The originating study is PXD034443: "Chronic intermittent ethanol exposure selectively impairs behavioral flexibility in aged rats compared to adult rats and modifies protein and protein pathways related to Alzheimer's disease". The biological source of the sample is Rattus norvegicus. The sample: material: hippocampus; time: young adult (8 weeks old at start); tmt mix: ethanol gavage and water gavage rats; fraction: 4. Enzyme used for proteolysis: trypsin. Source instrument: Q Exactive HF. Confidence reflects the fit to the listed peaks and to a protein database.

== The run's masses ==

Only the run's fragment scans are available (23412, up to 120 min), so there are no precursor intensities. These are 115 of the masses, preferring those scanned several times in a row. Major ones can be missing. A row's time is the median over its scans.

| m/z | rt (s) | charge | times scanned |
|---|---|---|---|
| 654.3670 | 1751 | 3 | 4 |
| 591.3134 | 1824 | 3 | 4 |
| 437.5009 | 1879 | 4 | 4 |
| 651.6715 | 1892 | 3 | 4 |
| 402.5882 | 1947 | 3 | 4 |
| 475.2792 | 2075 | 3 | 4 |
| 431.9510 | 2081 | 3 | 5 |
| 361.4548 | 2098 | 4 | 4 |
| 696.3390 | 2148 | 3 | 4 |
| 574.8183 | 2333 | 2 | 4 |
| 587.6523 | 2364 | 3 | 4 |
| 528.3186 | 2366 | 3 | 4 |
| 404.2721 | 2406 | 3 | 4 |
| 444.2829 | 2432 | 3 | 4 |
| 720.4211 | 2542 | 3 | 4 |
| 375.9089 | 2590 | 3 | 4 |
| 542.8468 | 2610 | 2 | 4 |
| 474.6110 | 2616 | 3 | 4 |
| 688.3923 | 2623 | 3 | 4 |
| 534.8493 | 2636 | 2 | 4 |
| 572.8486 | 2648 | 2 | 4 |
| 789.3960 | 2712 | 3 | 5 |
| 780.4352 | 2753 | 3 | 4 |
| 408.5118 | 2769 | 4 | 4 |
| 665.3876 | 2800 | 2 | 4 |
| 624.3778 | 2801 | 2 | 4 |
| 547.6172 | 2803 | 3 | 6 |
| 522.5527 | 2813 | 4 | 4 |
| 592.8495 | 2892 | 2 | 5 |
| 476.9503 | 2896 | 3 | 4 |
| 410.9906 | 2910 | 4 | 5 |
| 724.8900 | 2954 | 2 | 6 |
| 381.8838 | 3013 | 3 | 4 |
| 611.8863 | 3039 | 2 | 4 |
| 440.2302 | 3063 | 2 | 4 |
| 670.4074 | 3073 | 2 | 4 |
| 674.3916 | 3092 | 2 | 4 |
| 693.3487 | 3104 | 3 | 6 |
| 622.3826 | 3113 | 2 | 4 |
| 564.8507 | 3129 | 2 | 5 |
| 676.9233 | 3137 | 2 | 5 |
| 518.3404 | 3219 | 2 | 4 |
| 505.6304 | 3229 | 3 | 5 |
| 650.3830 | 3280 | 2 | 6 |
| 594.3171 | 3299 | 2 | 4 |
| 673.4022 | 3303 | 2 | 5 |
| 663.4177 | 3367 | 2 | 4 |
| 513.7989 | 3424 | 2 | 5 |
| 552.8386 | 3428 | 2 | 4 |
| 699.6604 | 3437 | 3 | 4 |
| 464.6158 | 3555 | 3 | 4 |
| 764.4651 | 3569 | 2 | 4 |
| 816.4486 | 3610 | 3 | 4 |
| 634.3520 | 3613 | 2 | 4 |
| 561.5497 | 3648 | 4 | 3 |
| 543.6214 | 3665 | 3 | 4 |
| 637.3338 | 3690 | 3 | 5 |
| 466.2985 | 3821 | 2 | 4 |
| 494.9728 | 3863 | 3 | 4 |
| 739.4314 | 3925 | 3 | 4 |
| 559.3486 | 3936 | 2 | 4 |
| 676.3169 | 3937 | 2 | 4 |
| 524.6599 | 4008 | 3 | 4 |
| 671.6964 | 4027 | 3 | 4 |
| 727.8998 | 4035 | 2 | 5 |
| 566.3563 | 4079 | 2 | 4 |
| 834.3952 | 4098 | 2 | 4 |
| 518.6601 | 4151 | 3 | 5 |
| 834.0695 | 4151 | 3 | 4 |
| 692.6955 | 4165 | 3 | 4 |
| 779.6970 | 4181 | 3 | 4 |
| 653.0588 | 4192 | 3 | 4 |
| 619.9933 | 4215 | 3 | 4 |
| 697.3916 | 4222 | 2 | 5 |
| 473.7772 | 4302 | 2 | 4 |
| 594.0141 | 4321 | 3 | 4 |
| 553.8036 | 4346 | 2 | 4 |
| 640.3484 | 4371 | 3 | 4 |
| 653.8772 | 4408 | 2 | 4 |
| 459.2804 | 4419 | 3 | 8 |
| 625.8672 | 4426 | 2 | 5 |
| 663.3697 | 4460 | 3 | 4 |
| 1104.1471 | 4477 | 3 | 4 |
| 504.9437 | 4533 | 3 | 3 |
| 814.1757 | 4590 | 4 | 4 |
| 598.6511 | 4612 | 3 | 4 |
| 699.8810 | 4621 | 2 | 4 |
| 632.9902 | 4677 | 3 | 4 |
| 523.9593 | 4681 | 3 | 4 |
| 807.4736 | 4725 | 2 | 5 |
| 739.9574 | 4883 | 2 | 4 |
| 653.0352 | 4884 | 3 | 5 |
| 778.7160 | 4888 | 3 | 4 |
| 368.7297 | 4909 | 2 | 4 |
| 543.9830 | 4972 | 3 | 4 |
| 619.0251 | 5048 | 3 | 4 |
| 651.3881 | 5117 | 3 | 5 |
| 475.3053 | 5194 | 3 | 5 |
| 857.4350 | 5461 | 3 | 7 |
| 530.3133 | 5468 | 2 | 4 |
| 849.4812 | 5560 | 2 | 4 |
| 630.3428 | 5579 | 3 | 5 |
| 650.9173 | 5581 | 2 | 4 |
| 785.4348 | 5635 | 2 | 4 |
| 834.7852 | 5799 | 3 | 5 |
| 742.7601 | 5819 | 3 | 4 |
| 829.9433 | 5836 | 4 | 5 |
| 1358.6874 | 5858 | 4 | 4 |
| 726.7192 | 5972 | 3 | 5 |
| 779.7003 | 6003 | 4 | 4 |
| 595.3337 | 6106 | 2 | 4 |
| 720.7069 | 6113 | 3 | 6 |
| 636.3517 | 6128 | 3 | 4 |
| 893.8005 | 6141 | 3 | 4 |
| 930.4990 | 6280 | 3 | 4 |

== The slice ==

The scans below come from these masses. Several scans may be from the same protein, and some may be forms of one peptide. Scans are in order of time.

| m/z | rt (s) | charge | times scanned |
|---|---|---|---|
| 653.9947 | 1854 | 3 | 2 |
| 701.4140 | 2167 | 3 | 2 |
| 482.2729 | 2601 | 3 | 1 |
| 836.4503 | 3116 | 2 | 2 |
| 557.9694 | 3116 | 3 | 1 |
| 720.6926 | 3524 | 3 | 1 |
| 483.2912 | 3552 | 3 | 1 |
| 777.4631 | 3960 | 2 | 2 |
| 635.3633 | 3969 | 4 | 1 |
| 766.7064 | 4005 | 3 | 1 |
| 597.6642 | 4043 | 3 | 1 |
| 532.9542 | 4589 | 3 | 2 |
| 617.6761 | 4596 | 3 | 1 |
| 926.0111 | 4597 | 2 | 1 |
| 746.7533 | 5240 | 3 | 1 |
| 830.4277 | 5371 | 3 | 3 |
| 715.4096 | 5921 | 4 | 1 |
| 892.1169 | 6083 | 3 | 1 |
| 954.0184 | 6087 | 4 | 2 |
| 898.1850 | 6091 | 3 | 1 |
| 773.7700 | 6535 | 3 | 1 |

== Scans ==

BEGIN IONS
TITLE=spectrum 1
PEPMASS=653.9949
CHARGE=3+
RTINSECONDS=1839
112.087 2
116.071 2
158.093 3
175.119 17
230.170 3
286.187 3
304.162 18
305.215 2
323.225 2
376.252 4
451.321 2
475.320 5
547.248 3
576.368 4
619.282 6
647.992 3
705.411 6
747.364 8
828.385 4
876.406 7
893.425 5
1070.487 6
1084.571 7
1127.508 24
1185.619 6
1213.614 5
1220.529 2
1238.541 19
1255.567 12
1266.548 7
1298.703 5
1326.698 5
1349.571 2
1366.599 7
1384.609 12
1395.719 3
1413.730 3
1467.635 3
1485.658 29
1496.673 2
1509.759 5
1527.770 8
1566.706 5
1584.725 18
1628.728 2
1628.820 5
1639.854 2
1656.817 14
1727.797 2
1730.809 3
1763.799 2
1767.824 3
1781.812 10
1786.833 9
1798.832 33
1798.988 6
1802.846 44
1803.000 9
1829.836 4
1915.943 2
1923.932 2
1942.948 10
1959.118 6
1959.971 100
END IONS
Likeliest peptide: [TMTpro]-AVTEQGH[Carbamidomethyl]ELSNEER (confidence 90%)
Assignments:
175.119: y1
304.162: y2
547.248: y4
747.364: y6
876.406: y7
1070.487: y8
1127.508: y9
1255.567: y10
1384.609: y11
1485.658: y12
1584.725: y13
376.252: b1
475.320: b2
576.368: b3
705.411: b4
1084.571: b7
1213.614: b8
1326.698: b9
1413.730: b10
1527.770: b11
1656.817: b12
893.425: b13^2+
158.093: y1-17
1238.541: y10-17
619.282: y10-18^2+
1366.599: y11-18
1467.635: y12-18
1566.706: y13-18
1395.719: b10-18
1509.759: b11-18
1185.619: a8
1298.703: a9
1628.820: a12
647.992: precursor-18^3+
1959.971: precursor
112.087: imm. R-17
305.215: tag ion

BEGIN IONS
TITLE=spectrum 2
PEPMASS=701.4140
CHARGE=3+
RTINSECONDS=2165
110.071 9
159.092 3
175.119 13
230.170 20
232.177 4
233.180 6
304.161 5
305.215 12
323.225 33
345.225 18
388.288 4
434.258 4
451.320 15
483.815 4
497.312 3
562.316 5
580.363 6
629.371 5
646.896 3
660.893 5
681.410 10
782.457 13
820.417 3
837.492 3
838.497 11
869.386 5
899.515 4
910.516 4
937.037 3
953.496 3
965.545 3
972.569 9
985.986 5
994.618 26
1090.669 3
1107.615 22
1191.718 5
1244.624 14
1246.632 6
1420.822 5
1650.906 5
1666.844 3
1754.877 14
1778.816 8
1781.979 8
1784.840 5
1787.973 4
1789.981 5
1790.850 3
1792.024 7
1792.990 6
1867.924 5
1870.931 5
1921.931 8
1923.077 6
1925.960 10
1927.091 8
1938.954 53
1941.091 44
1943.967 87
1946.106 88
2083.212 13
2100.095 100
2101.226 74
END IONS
Likeliest peptide: [TMTpro]-GK[TMTpro]AEPTQTTEK[TMTpro] (confidence 90%)
Assignments:
451.320: y1
580.363: y2
681.410: y3
782.457: y4
910.516: y5
994.618: b4
660.893: b7^2+
305.215: tag ion

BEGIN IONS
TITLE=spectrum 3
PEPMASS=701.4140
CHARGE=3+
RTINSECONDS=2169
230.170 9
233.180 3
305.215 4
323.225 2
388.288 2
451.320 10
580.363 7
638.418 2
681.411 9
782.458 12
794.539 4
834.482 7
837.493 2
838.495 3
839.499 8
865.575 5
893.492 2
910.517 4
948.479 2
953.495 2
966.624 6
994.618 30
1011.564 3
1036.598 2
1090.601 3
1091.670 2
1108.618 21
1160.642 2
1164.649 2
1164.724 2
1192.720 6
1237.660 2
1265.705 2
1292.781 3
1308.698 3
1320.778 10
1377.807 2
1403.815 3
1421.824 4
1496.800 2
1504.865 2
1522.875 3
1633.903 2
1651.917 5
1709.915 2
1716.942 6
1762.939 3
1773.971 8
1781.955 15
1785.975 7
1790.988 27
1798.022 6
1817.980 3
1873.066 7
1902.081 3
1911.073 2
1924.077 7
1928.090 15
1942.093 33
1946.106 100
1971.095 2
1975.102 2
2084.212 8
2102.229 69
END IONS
Same precursor as scan 2 and at about the same time. The peaks in common include scan 2's b4, y1, y2, y3, y4 and y5.
Likeliest peptide: [TMTpro]-GK[TMTpro]AEPTQTTEK[TMTpro] (confidence 99%)
Assignments:
451.320: y1
580.363: y2
681.411: y3
782.458: y4
910.517: y5
1011.564: y6
1108.618: y7
1237.660: y8
1308.698: y9
794.539: b2
865.575: b3
994.618: b4
1091.670: b5
1192.720: b6
1320.778: b7
1421.824: b8
1522.875: b9
1651.917: b10
893.492: y5-17
1090.601: y7-18
1403.815: b8-18
1504.865: b9-18
1633.903: b10-18
966.624: a4
1164.724: a6
1292.781: a7
2102.229: precursor
305.215: tag ion

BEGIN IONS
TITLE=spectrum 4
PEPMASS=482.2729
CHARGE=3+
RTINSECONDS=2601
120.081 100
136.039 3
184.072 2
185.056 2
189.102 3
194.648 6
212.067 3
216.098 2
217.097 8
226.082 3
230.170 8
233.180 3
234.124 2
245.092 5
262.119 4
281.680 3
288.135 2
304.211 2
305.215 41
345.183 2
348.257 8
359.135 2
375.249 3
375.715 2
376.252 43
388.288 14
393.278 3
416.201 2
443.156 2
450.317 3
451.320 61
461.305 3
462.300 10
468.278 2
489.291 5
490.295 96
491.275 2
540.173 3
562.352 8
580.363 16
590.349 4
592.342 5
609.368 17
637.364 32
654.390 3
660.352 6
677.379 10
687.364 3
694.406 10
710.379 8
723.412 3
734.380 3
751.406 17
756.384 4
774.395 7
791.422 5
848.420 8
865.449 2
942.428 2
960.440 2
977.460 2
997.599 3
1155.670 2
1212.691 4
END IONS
Likeliest peptide: [TMTpro]-ANFNNEK[TMTpro] (confidence 99%)
Assignments:
451.320: y1
580.363: y2
694.406: y3
376.252: b1
490.295: b2
637.364: b3
751.406: b4
865.449: b5
562.352: y2-18
281.680: y2-18^2+
677.379: y3-17
791.422: y4-17
734.380: b4-17
848.420: b5-17
977.460: b6-17
348.257: a1
462.300: a2
609.368: a3
723.412: a4
234.124: int. NF-28
262.119: int. NF
120.081: imm. F
305.215: tag ion

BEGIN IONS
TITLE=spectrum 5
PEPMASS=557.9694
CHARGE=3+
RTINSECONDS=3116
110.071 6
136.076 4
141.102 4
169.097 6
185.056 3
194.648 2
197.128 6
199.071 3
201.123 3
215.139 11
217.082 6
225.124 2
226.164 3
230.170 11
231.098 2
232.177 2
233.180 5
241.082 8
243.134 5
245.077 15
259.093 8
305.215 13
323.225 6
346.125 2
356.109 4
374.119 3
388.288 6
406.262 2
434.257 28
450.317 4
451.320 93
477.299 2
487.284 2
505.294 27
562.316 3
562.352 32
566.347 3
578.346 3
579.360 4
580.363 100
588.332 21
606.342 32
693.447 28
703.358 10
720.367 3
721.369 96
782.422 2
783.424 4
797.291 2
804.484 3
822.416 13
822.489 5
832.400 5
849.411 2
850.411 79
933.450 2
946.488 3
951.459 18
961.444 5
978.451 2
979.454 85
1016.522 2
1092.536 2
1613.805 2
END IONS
Likeliest peptide: [TMTpro]-EATDEELEK[TMTpro] (confidence 99%)
Assignments:
451.320: y1
226.164: y1^2+
580.363: y2
693.447: y3
822.489: y4
434.257: b1
505.294: b2
606.342: b3
721.369: b4
850.411: b5
979.454: b6
1092.536: b7
562.352: y2-18
804.484: y4-18
487.284: b2-18
588.332: b3-18
703.358: b4-18
832.400: b5-18
961.444: b6-18
406.262: a1
477.299: a2
578.346: a3
822.416: a5
951.459: a6
199.071: int. TD-18
215.139: int. EL-28
217.082: int. TD
225.124: int. EL-18
231.098: int. EE-28
241.082: int. EE-18
243.134: int. EL
245.077: int. DE
259.093: int. EE
346.125: int. TDE
356.109: int. DEE-18
374.119: int. DEE
305.215: tag ion

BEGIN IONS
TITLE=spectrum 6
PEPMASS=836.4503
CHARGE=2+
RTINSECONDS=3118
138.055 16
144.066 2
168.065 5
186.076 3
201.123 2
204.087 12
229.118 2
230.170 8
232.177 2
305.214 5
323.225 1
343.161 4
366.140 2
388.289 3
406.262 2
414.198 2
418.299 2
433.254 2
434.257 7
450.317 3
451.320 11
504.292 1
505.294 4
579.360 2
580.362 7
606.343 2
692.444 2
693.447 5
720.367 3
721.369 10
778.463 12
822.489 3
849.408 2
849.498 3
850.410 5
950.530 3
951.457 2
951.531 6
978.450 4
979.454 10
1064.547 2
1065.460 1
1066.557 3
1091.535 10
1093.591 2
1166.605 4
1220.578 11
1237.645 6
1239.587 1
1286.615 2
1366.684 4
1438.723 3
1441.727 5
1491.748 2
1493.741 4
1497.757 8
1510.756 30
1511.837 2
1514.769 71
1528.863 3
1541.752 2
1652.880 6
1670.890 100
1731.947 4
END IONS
Same neutral mass as scan 5, at another charge and at about the same time. The peaks in common include that scan's b3, b4, b5, b6, y1, y2, y3 and y4.
Likeliest peptide: [TMTpro]-EATDEELEK[TMTpro] (confidence 99%)
Assignments:
451.320: y1
580.362: y2
693.447: y3
822.489: y4
951.531: y5
1066.557: y6
434.257: b1
505.294: b2
606.343: b3
721.369: b4
850.410: b5
979.454: b6
406.262: a1
951.457: a6
305.214: tag ion

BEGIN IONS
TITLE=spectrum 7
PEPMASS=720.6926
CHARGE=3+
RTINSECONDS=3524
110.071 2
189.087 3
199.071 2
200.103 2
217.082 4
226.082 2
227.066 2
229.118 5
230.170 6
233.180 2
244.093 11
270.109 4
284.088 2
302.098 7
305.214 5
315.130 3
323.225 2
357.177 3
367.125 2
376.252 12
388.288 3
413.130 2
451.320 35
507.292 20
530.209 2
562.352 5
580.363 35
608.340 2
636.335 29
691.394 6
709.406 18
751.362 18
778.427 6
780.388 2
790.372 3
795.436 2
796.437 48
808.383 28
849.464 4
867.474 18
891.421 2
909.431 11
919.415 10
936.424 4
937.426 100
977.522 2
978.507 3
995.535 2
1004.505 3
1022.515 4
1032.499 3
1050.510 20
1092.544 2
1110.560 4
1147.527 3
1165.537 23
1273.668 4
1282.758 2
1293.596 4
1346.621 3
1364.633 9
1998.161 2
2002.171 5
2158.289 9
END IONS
Likeliest peptide: [TMTpro]-AMEN[Deamidated]GEIDQASEEK[TMTpro] (confidence 99%)
Assignments:
451.320: y1
580.363: y2
709.406: y3
796.437: y4
867.474: y5
995.535: y6
1110.560: y7
376.252: b1
507.292: b2
636.335: b3
751.362: b4
808.383: b5
937.426: b6
1050.510: b7
1165.537: b8
1293.596: b9
1364.633: b10
562.352: y2-18
691.394: y3-18
778.427: y4-18
849.464: y5-18
977.522: y6-18
978.507: y6-17
1092.544: y7-18
790.372: b5-18
919.415: b6-18
1032.499: b7-18
1147.527: b8-18
1346.621: b10-18
608.340: a3
780.388: a5
909.431: a6
1022.515: a7
189.087: int. SE-28
199.071: int. SE-18
200.103: int. QA
217.082: int. SE
229.118: int. ID
244.093: int. DQ
284.088: int. EN[Deamidated]G-18
302.098: int. EN[Deamidated]G
315.130: int. DQA
357.177: int. IDQ
305.214: tag ion

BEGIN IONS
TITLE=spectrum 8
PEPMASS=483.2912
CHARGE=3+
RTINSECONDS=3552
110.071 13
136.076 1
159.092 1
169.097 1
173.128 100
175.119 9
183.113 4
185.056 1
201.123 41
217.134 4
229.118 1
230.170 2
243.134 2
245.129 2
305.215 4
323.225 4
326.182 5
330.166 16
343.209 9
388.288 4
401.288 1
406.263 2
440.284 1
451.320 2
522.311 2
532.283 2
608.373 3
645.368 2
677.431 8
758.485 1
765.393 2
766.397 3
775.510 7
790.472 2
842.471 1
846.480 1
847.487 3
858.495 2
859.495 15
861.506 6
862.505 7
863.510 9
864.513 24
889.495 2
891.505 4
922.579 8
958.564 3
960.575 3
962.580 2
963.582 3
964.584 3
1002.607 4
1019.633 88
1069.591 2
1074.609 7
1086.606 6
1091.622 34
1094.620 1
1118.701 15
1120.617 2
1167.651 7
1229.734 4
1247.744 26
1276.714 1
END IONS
Likeliest peptide: SIEVPFK[TMTpro]PAR (confidence 99%)
Assignments:
175.119: y1
343.209: y3
775.510: y4
922.579: y5
1019.633: y6
1118.701: y7
1247.744: y8
201.123: b2
330.166: b3
326.182: y3-17
758.485: y4-17
1002.607: y6-17
1229.734: y8-18
183.113: b2-18
173.128: a2
169.097: int. PA
217.134: int. PF-28
229.118: int. EV
243.134: int. IE
245.129: int. PF
677.431: int. PFK[TMTpro]
305.215: tag ion

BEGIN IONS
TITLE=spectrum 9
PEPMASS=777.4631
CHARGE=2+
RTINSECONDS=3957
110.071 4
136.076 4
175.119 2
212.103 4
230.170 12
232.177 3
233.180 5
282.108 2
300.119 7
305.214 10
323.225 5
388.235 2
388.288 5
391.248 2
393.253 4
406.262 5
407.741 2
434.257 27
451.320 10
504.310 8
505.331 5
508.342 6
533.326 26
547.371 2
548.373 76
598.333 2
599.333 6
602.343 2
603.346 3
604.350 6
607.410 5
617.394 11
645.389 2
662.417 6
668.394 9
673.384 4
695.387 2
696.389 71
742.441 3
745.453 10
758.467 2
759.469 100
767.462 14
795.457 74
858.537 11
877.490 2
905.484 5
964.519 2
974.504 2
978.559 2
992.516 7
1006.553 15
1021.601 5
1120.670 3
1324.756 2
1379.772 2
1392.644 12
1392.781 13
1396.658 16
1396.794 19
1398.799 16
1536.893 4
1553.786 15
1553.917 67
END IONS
Likeliest peptide: [TMTpro]-EVYVPNPK[TMTpro] (confidence 99%)
Assignments:
451.320: y1
548.373: y2
662.417: y3
759.469: y4
858.537: y5
1021.601: y6
1120.670: y7
434.257: b1
533.326: b2
696.389: b3
795.457: b4
1006.553: b6
645.389: y3-17
742.441: y4-17
406.262: a1
505.331: a2
668.394: a3
767.462: a4
978.559: a6
1553.917: precursor
212.103: int. PN
136.076: imm. Y
305.214: tag ion

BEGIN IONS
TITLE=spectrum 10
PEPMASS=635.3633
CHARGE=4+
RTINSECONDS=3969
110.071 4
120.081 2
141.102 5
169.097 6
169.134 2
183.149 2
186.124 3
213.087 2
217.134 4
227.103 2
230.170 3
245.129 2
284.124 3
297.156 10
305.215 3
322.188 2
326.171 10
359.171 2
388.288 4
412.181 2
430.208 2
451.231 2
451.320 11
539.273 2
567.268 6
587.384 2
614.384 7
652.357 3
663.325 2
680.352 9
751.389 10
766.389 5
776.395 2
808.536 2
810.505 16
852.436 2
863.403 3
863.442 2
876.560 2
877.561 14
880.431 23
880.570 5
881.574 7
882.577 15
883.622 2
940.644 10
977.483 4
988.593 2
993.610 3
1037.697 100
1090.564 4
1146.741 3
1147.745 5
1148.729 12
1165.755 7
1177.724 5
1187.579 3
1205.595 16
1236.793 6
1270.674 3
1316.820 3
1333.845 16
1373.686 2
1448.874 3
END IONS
Likeliest peptide: NPFAHLAEPLDPAQPGK[TMTpro]K[TMTpro] (confidence 99%)
Assignments:
451.320: y1
883.622: y2
940.644: y3
1037.697: y4
1165.755: y5
1236.793: y6
1333.845: y7
1448.874: y8
359.171: b3
430.208: b4
567.268: b5
680.352: b6
751.389: b7
880.431: b8
977.483: b9
1090.564: b10
1205.595: b11
1373.686: b13
1148.729: y5-17
1316.820: y7-17
663.325: b6-17
863.403: b8-17
1187.579: b11-18
539.273: a5
652.357: a6
852.436: a8
141.102: int. PA-28
169.097: int. PA
213.087: int. DP
217.134: int. PF-28
227.103: int. EP
245.129: int. PF
284.124: int. DPA
297.156: int. PAQ
322.188: int. AHL
326.171: int. PLD
412.181: int. DPAQ
451.231: int. HLAE
587.384: int. PGK[TMTpro]
110.071: imm. H
120.081: imm. F
305.215: tag ion

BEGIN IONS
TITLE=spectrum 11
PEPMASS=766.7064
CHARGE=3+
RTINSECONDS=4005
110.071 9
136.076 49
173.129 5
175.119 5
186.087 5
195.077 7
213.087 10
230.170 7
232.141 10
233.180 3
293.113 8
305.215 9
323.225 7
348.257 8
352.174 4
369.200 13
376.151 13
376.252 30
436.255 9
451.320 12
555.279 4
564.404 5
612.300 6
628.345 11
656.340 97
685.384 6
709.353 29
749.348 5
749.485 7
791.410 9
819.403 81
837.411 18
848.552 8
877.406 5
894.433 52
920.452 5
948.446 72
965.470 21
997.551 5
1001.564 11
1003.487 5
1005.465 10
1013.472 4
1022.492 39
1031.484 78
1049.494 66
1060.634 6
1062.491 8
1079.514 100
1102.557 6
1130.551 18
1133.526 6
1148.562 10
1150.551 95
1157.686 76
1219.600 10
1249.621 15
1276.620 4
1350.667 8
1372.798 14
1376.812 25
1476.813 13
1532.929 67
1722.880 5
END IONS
Likeliest peptide: [TMTpro]-MGYYETVAGGAGAGPGWHGR (confidence 99%)
Assignments:
175.119: y1
232.141: y2
369.200: y3
555.279: y4
612.300: y5
709.353: y6
837.411: y8
894.433: y9
965.470: y10
1022.492: y11
1079.514: y12
1150.551: y13
1249.621: y14
1350.667: y15
436.255: b1
656.340: b3
819.403: b4
948.446: b5
1049.494: b6
1148.562: b7
1219.600: b8
1276.620: b9
1062.491: b19^2+
352.174: y3-17
749.348: y7-17
877.406: y9-17
1005.465: y11-17
1133.526: y13-17
1031.484: b6-18
1130.551: b7-18
628.345: a3
791.410: a4
920.452: a5
186.087: int. AGG
293.113: int. YE
110.071: imm. H
136.076: imm. Y
305.215: tag ion

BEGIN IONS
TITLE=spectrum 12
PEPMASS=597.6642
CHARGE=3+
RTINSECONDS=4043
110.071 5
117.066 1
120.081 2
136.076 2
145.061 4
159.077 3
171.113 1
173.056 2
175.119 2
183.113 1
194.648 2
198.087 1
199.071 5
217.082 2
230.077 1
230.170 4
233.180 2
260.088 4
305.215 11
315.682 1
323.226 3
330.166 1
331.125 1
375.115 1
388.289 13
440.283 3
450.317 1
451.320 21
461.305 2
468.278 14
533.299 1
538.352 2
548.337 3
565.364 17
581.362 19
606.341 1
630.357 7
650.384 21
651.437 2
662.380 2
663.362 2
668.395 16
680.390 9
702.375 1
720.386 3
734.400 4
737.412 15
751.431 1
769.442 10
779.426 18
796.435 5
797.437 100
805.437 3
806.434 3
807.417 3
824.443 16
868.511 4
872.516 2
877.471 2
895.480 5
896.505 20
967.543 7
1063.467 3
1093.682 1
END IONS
Likeliest peptide: [TMTpro]-YLSEVASGDNK[TMTpro] (confidence 99%)
Assignments:
451.320: y1
565.364: y2
680.390: y3
737.412: y4
824.443: y5
895.480: y6
468.278: b1
581.362: b2
668.395: b3
797.437: b4
896.505: b5
967.543: b6
548.337: y2-17
662.380: y3-18
663.362: y3-17
720.386: y4-17
806.434: y5-18
807.417: y5-17
877.471: y6-18
650.384: b3-18
779.426: b4-18
440.283: a1
769.442: a4
868.511: a5
117.066: int. SG-28
145.061: int. SG
159.077: int. AS
171.113: int. VA
173.056: int. GD
199.071: int. SE-18
217.082: int. SE
230.077: int. DN
260.088: int. SGD
330.166: int. LSE
331.125: int. ASGD
136.076: imm. Y
305.215: tag ion

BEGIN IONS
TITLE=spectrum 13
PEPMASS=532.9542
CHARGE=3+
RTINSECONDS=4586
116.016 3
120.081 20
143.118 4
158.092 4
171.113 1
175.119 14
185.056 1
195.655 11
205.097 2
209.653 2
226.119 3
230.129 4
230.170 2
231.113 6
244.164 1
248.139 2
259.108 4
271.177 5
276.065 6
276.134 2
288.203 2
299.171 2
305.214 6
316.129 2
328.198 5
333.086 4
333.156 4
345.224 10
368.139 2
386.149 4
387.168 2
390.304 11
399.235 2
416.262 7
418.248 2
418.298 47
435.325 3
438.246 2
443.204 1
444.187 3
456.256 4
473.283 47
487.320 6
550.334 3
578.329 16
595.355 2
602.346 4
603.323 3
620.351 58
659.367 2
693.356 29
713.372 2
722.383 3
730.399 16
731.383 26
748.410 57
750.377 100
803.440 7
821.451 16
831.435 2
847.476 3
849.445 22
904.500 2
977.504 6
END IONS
Likeliest peptide: [TMTpro]-IC[Carbamidomethyl]DGVQFGAGIR (confidence 99%)
Assignments:
175.119: y1
288.203: y2
345.224: y3
416.262: y4
473.283: y5
620.351: y6
748.410: y7
847.476: y8
904.500: y9
418.298: b1
578.329: b2
693.356: b3
750.377: b4
849.445: b5
977.504: b6
158.092: y1-17
271.177: y2-17
328.198: y3-17
399.235: y4-17
456.256: y5-17
603.323: y6-17
731.383: y7-17
831.435: b5-18
390.304: a1
550.334: a2
722.383: a4
821.451: a5
143.118: int. GI-28
171.113: int. GI
205.097: int. FG
248.139: int. QF-28
276.065: int. C[Carbamidomethyl]D
276.134: int. QF
299.171: int. GAGI
333.086: int. C[Carbamidomethyl]DG
333.156: int. QFG
120.081: imm. F
305.214: tag ion

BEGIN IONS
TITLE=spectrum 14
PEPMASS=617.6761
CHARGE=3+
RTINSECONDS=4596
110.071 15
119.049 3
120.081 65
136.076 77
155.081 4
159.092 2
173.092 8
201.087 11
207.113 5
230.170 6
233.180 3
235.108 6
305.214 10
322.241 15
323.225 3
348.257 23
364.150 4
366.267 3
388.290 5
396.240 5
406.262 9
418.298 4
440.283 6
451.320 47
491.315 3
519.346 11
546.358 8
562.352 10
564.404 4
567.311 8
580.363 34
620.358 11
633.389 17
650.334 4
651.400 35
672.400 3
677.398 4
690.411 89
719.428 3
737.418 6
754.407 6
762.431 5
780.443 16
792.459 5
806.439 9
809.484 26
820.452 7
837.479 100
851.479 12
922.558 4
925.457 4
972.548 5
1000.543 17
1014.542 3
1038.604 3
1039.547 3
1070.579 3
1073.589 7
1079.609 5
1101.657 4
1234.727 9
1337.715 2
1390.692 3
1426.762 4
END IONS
Likeliest peptide: [TMTpro]-TLNGFYAEAEK[TMTpro] (confidence 99%)
Assignments:
451.320: y1
580.363: y2
651.400: y3
780.443: y4
851.479: y5
1014.542: y6
406.262: b1
519.346: b2
633.389: b3
690.411: b4
837.479: b5
1000.543: b6
562.352: y2-18
762.431: y4-18
672.400: b4-18
820.452: b5-17
809.484: a5
972.548: a6
173.092: int. AE-28
201.087: int. AE
207.113: int. YA-28
235.108: int. YA
364.150: int. YAE
120.081: imm. F
136.076: imm. Y
305.214: tag ion

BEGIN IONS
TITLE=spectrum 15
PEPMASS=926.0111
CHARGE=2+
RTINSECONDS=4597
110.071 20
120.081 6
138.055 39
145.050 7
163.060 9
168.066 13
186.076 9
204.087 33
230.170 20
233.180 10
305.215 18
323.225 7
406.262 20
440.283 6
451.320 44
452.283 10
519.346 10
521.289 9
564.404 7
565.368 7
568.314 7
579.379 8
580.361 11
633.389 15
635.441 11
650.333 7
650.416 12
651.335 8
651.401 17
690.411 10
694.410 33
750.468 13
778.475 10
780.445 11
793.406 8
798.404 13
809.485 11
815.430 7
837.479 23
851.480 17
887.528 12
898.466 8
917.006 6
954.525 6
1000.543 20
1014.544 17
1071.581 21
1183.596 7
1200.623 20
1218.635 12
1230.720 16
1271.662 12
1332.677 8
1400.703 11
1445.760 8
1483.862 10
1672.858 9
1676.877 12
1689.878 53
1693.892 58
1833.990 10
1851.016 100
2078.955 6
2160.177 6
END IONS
Same neutral mass as scan 14, at another charge and at about the same time. Shared peaks include that scan's b5, b6, y1, y2, y3, y4, y5 and y6.
Likeliest peptide: [TMTpro]-TLNGFYAEAEK[TMTpro] (confidence 99%)
Assignments:
451.320: y1
580.361: y2
651.401: y3
780.445: y4
851.480: y5
1014.544: y6
1218.635: y8
1332.677: y9
1445.760: y10
406.262: b1
519.346: b2
633.389: b3
690.411: b4
837.479: b5
1000.543: b6
1071.581: b7
1200.623: b8
1271.662: b9
1400.703: b10
1183.596: b8-17
809.485: a5
917.006: precursor-18^2+
1851.016: precursor
120.081: imm. F
305.215: tag ion

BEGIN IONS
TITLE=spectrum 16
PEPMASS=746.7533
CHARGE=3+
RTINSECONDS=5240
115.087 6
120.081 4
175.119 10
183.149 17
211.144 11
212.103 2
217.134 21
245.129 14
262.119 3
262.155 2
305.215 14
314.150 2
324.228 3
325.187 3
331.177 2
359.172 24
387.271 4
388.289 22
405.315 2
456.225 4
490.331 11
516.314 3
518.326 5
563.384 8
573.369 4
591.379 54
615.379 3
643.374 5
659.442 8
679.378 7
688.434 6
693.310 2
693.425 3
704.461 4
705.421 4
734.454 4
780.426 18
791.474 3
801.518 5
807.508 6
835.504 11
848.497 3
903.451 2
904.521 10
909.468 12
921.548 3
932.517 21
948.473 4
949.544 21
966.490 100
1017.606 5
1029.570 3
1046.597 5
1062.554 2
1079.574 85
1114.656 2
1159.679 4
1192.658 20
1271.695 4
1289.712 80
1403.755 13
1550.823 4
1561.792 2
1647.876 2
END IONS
Likeliest peptide: TGK[TMTpro]PFNPLLGETYELVR (confidence 99%)
Assignments:
175.119: y1
387.271: y3
516.314: y4
679.378: y5
780.426: y6
909.468: y7
966.490: y8
1079.574: y9
1192.658: y10
1289.712: y11
1403.755: y12
1550.823: y13
1647.876: y14
591.379: b3
688.434: b4
835.504: b5
949.544: b6
1046.597: b7
1159.679: b8
948.473: y8-18
1062.554: y9-17
1271.695: y11-18
573.369: b3-18
932.517: b6-17
1029.570: b7-17
563.384: a3
807.508: a5
921.548: a6
183.149: int. PL-28
211.144: int. PL
212.103: int. NP
217.134: int. PF-28
245.129: int. PF
262.119: int. FN
324.228: int. PLL
325.187: int. NPL
359.172: int. PFN
456.225: int. PFNP
490.331: int. GK[TMTpro]
734.454: int. GK[TMTpro]PF
791.474: int. K[TMTpro]PFN
120.081: imm. F
305.215: tag ion

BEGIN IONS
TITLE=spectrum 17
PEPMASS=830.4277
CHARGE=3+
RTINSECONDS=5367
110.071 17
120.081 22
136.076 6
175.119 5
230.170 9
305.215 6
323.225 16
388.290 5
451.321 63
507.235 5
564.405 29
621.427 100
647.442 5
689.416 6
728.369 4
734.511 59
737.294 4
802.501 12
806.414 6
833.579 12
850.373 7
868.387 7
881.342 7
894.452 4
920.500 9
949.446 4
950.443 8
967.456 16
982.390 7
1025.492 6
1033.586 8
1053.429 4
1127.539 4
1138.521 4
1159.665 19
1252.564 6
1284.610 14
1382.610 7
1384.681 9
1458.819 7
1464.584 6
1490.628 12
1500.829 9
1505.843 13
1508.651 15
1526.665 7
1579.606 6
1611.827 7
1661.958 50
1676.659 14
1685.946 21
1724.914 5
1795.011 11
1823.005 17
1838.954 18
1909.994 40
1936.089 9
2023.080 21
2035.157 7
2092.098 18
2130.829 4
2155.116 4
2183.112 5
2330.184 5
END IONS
Likeliest peptide: LTGSYNTMVGNNEGSMVLGLK[TMTpro] (confidence 90%)
Assignments:
451.321: y1
564.405: y2
621.427: y3
734.511: y4
833.579: y5
868.387: b8
967.456: b9
1138.521: b11
1252.564: b12
850.373: b8-18
949.446: b9-18
136.076: imm. Y
305.215: tag ion

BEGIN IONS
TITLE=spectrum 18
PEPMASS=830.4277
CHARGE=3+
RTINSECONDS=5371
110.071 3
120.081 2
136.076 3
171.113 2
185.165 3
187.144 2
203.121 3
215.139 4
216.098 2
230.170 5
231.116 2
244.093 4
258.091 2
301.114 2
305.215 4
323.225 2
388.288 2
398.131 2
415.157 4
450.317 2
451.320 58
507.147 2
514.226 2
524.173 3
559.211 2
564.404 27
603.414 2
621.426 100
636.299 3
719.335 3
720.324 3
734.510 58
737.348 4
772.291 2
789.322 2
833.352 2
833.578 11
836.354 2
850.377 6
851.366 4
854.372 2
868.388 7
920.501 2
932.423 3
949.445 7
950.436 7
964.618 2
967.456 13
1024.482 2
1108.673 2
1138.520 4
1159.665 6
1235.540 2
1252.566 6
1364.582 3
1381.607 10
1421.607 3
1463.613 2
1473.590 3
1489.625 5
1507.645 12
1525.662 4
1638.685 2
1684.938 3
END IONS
Same precursor as scan 17 and at about the same time. The peaks in common include that scan's b9, b11, b12, y1, y2, y3, y4 and y5.
Likeliest peptide: LTGSYNTMVGNNEGSMVLGLK[TMTpro] (confidence 99%)
Assignments:
451.320: y1
564.404: y2
621.426: y3
734.510: y4
833.578: y5
964.618: y6
1108.673: y8
215.139: b2
636.299: b6
737.348: b7
868.388: b8
967.456: b9
1024.482: b10
1138.520: b11
1252.566: b12
1381.607: b13
1525.662: b15
603.414: y3-18
719.335: b7-18
720.324: b7-17
850.377: b8-18
851.366: b8-17
949.445: b9-18
950.436: b9-17
1235.540: b12-17
1364.582: b13-17
1421.607: b14-17
1507.645: b15-18
1638.685: b16-18
187.144: a2
171.113: int. LG
203.121: int. MV-28
216.098: int. NT
231.116: int. MV
244.093: int. NE
301.114: int. NEG
415.157: int. GNNE
136.076: imm. Y
305.215: tag ion

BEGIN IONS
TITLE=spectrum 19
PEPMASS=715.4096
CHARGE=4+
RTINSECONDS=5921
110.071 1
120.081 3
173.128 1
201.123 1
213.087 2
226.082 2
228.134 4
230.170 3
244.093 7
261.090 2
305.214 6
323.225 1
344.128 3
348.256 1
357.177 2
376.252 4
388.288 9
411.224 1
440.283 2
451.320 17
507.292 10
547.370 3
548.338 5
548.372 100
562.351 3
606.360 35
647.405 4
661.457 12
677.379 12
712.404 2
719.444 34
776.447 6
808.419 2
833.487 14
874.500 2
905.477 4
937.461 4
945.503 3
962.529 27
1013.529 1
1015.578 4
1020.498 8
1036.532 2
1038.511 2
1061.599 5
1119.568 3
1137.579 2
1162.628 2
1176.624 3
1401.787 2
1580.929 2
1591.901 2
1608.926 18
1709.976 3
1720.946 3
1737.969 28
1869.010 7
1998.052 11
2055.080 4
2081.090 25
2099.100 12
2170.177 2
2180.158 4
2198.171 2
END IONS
Likeliest peptide: [TMTpro]-AMVLNEVDK[TMTpro]EMETVIPK[TMTpro] (confidence 99%)
Assignments:
451.320: y1
548.372: y2
661.457: y3
376.252: b1
507.292: b2
606.360: b3
719.444: b4
833.487: b5
962.529: b6
1061.599: b7
1176.624: b8
1608.926: b9
1737.969: b10
1869.010: b11
1998.052: b12
2099.100: b13
2198.171: b14
945.503: b6-17
1591.901: b9-17
1720.946: b10-17
2081.090: b13-18
2180.158: b14-18
348.256: a1
1580.929: a9
1709.976: a10
2170.177: a14
173.128: int. TV-28
201.123: int. TV
226.082: int. NE-18
228.134: int. LN
244.093: int. NE
261.090: int. EM
357.177: int. LNE
548.338: int. DK[TMTpro]
562.351: int. K[TMTpro]E
647.405: int. VDK[TMTpro]
677.379: int. DK[TMTpro]E
776.447: int. EVDK[TMTpro]
808.419: int. DK[TMTpro]EM
305.214: tag ion

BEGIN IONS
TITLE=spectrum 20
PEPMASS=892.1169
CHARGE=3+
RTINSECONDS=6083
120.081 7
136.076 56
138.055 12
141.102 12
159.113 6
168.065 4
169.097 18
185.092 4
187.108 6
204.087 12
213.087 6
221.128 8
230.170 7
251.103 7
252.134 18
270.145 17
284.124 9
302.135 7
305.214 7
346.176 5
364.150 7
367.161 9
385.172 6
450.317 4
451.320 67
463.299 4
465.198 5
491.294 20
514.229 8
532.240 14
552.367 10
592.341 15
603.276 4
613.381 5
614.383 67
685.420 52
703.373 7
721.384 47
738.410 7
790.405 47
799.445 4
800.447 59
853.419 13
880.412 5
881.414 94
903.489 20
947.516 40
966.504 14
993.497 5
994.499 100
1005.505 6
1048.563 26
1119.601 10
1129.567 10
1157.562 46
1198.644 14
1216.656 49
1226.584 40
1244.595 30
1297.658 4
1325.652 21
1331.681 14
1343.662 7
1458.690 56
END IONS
Likeliest peptide: [TMTpro]-WTEC[Carbamidomethyl]LYSVDPATFDAYK[TMTpro] (confidence 99%)
Assignments:
451.320: y1
614.383: y2
685.420: y3
800.447: y4
947.516: y5
1048.563: y6
1119.601: y7
1216.656: y8
1331.681: y9
491.294: b1
592.341: b2
721.384: b3
881.414: b4
994.499: b5
1157.562: b6
1244.595: b7
1343.662: b8
1458.690: b9
1198.644: y8-18
703.373: b3-18
1226.584: b7-18
1325.652: b8-18
463.299: a1
853.419: a4
966.504: a5
1129.567: a6
141.102: int. PA-28
159.113: int. SV-28
169.097: int. PA
185.092: int. DP-28
187.108: int. SV
213.087: int. DP
251.103: int. YS
252.134: int. PAT-18
270.145: int. PAT
284.124: int. DPA
302.135: int. SVD
364.150: int. TFD
385.172: int. DPAT
465.198: int. YSVD
532.240: int. PATFD
603.276: int. PATFDA
120.081: imm. F
136.076: imm. Y
305.214: tag ion

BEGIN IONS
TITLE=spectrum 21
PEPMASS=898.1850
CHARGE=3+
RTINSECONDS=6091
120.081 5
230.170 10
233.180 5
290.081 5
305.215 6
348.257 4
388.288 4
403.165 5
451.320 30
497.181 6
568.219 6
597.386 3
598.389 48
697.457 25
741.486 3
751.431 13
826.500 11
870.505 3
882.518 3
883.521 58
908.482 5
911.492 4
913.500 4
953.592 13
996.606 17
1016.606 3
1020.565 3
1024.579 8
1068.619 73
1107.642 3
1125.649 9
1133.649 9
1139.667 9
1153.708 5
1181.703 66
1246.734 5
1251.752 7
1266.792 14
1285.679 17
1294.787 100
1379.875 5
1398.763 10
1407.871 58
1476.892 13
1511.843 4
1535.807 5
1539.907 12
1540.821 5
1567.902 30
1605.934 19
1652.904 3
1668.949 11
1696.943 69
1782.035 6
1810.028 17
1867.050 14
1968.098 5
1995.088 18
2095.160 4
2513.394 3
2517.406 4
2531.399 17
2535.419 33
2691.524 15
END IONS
Likeliest peptide: [TMTpro]-TK[TMTpro]DDIIIC[Carbamidomethyl]EIGEVFK[TMTpro] (confidence 99%)
Assignments:
451.320: y1
598.389: y2
697.457: y3
826.500: y4
883.521: y5
996.606: y6
1125.649: y7
1285.679: y8
1398.763: y9
1511.843: y10
953.592: b3
1068.619: b4
1181.703: b5
1294.787: b6
1407.871: b7
1567.902: b8
1696.943: b9
1810.028: b10
1867.050: b11
2095.160: b13
1107.642: y7-18
1153.708: a5
1266.792: a6
1379.875: a7
1539.907: a8
1668.949: a9
1782.035: a10
290.081: int. C[Carbamidomethyl]E
403.165: int. IC[Carbamidomethyl]E
120.081: imm. F
305.215: tag ion

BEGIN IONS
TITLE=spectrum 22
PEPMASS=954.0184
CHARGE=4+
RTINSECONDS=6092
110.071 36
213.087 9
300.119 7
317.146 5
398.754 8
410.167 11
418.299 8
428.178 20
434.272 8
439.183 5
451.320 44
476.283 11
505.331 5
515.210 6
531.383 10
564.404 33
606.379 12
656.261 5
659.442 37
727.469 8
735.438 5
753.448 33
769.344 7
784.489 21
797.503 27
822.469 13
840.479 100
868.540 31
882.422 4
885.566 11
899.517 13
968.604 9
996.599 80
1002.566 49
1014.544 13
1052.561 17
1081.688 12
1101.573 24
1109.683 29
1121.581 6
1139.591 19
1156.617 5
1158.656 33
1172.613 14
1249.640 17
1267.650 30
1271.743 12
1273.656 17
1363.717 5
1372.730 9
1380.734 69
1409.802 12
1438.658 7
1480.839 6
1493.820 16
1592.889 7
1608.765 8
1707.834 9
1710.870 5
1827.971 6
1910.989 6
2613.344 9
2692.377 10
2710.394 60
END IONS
Likeliest peptide: [TMTpro]-SIVDAYVLLNLGDSVTTDHISPAGNIARNSPAAR picked at isotope +1 (confidence 35%) or [TMTpro]-DIVNMVMHHDRFK[TMTpro]VFADYEEYIK[TMTpro] picked at isotope +1 (confidence 10%)
Another sequence also explains some of the peaks.
Assignments under the best match:
1267.650: y25^2+
1380.734: y27^2+
1710.870: y33^2+
505.331: b2
1052.561: y10-17
1363.717: y14-18
110.071: imm. H

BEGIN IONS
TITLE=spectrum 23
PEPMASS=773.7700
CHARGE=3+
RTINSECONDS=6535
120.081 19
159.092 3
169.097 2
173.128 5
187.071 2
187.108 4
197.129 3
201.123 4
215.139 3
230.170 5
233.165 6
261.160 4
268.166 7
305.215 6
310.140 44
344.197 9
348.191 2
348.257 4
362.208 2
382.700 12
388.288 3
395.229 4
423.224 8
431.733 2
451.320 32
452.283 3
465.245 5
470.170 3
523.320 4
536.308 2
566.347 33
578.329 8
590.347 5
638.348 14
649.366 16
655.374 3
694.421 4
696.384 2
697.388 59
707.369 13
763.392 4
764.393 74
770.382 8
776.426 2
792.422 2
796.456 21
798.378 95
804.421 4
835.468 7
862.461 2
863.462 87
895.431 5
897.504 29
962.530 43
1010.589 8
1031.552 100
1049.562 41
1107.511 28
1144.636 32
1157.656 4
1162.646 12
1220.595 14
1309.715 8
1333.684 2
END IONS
Likeliest peptide: [TMTpro]-C[Carbamidomethyl]IADVVSLFITVMDK[TMTpro] (confidence 99%)
Assignments:
451.320: y1
566.347: y2
697.388: y3
796.456: y4
897.504: y5
1010.589: y6
1157.656: y7
465.245: b1
578.329: b2
649.366: b3
764.393: b4
863.462: b5
962.530: b6
1049.562: b7
1162.646: b8
1309.715: b9
1031.552: b7-18
1144.636: b8-18
835.468: a5
169.097: int. VS-18
173.128: int. SL-28
187.071: int. AD
187.108: int. VS
197.129: int. IT-18
201.123: int. SL
215.139: int. IT
233.165: int. LF-28
261.160: int. LF
344.197: int. FIT-18
348.191: int. SLF
362.208: int. FIT
120.081: imm. F
305.215: tag ion

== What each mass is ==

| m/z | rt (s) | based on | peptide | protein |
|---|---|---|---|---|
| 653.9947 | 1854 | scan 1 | [TMTpro]-AVTEQGH[Carbamidomethyl]ELSNEER | Ywhab |
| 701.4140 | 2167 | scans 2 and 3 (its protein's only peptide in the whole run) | [TMTpro]-GK[TMTpro]AEPTQTTEK[TMTpro] | Lama4 (rests on one peptide) |
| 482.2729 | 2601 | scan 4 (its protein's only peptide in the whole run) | [TMTpro]-ANFNNEK[TMTpro] | Acyp1 (rests on one peptide) |
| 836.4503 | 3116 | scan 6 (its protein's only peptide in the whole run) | [TMTpro]-EATDEELEK[TMTpro] | Cul4b (rests on one peptide) |
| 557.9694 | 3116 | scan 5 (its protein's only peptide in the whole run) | [TMTpro]-EATDEELEK[TMTpro] | Cul4b (rests on one peptide) |
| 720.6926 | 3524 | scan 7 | [TMTpro]-AMEN[Deamidated]GEIDQASEEK[TMTpro] | Osbpl1a |
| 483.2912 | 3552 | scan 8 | SIEVPFK[TMTpro]PAR | Aco1 |
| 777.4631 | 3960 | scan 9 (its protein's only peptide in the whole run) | [TMTpro]-EVYVPNPK[TMTpro] | Mrpl27 (rests on one peptide) |
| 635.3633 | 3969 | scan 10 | NPFAHLAEPLDPAQPGK[TMTpro]K[TMTpro] | Aco1 |
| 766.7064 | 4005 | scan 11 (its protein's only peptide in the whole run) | [TMTpro]-MGYYETVAGGAGAGPGWHGR | Oplah (rests on one peptide) |
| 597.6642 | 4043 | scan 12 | [TMTpro]-YLSEVASGDNK[TMTpro] | Ywhab |
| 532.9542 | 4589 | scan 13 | [TMTpro]-IC[Carbamidomethyl]DGVQFGAGIR | Samm50 |
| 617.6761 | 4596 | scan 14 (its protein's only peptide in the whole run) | [TMTpro]-TLNGFYAEAEK[TMTpro] | Golga7b (rests on one peptide) |
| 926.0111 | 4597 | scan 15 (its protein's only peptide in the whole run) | [TMTpro]-TLNGFYAEAEK[TMTpro] | Golga7b (rests on one peptide) |
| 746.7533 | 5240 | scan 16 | TGK[TMTpro]PFNPLLGETYELVR | Osbpl1a |
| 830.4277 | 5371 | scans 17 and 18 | LTGSYNTMVGNNEGSMVLGLK[TMTpro] | Samm50 |
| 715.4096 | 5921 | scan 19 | [TMTpro]-AMVLNEVDK[TMTpro]EMETVIPK[TMTpro] | Osbpl1a |
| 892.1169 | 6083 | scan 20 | [TMTpro]-WTEC[Carbamidomethyl]LYSVDPATFDAYK[TMTpro] | Osbpl1a |
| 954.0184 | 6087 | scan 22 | [TMTpro]-SIVDAYVLLNLGDSVTTDHISPAGNIARNSPAAR picked at isotope +1 (only a guess) | Aco1, if the peptide is right |
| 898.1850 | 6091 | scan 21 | [TMTpro]-TK[TMTpro]DDIIIC[Carbamidomethyl]EIGEVFK[TMTpro] | Samm50 |
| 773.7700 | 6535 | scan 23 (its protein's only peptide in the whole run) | [TMTpro]-C[Carbamidomethyl]IADVVSLFITVMDK[TMTpro] | Vps28 (rests on one peptide) |

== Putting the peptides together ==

- Scans 1 and 12: 2 peptides of 14-3-3 protein beta/alpha (Ywhab, P35213). These scans cover residues 30-43 and 130-140 of its 246 residues.
- Scans 7, 16, 19 and 20: 4 peptides of Oxysterol-binding protein-related protein 1 (Osbpl1a, Q8K4M9). These scans cover residues 621-637, 775-791, 853-869 and 880-893 of its 950 residues.
- Scans 8 and 10: 2 peptides of Aconitase 1 (Aco1, A0A8I5ZLC2). These scans cover residues 3-20 and 73-82 of its 889 residues. Scan 22 may belong here too.
- Scans 13, 17, 18 and 21: 3 peptides of Sorting and assembly machinery component 50 homolog (Samm50, Q6AXV4). These scans cover residues 58-72, 128-148 and 456-467 of its 469 residues.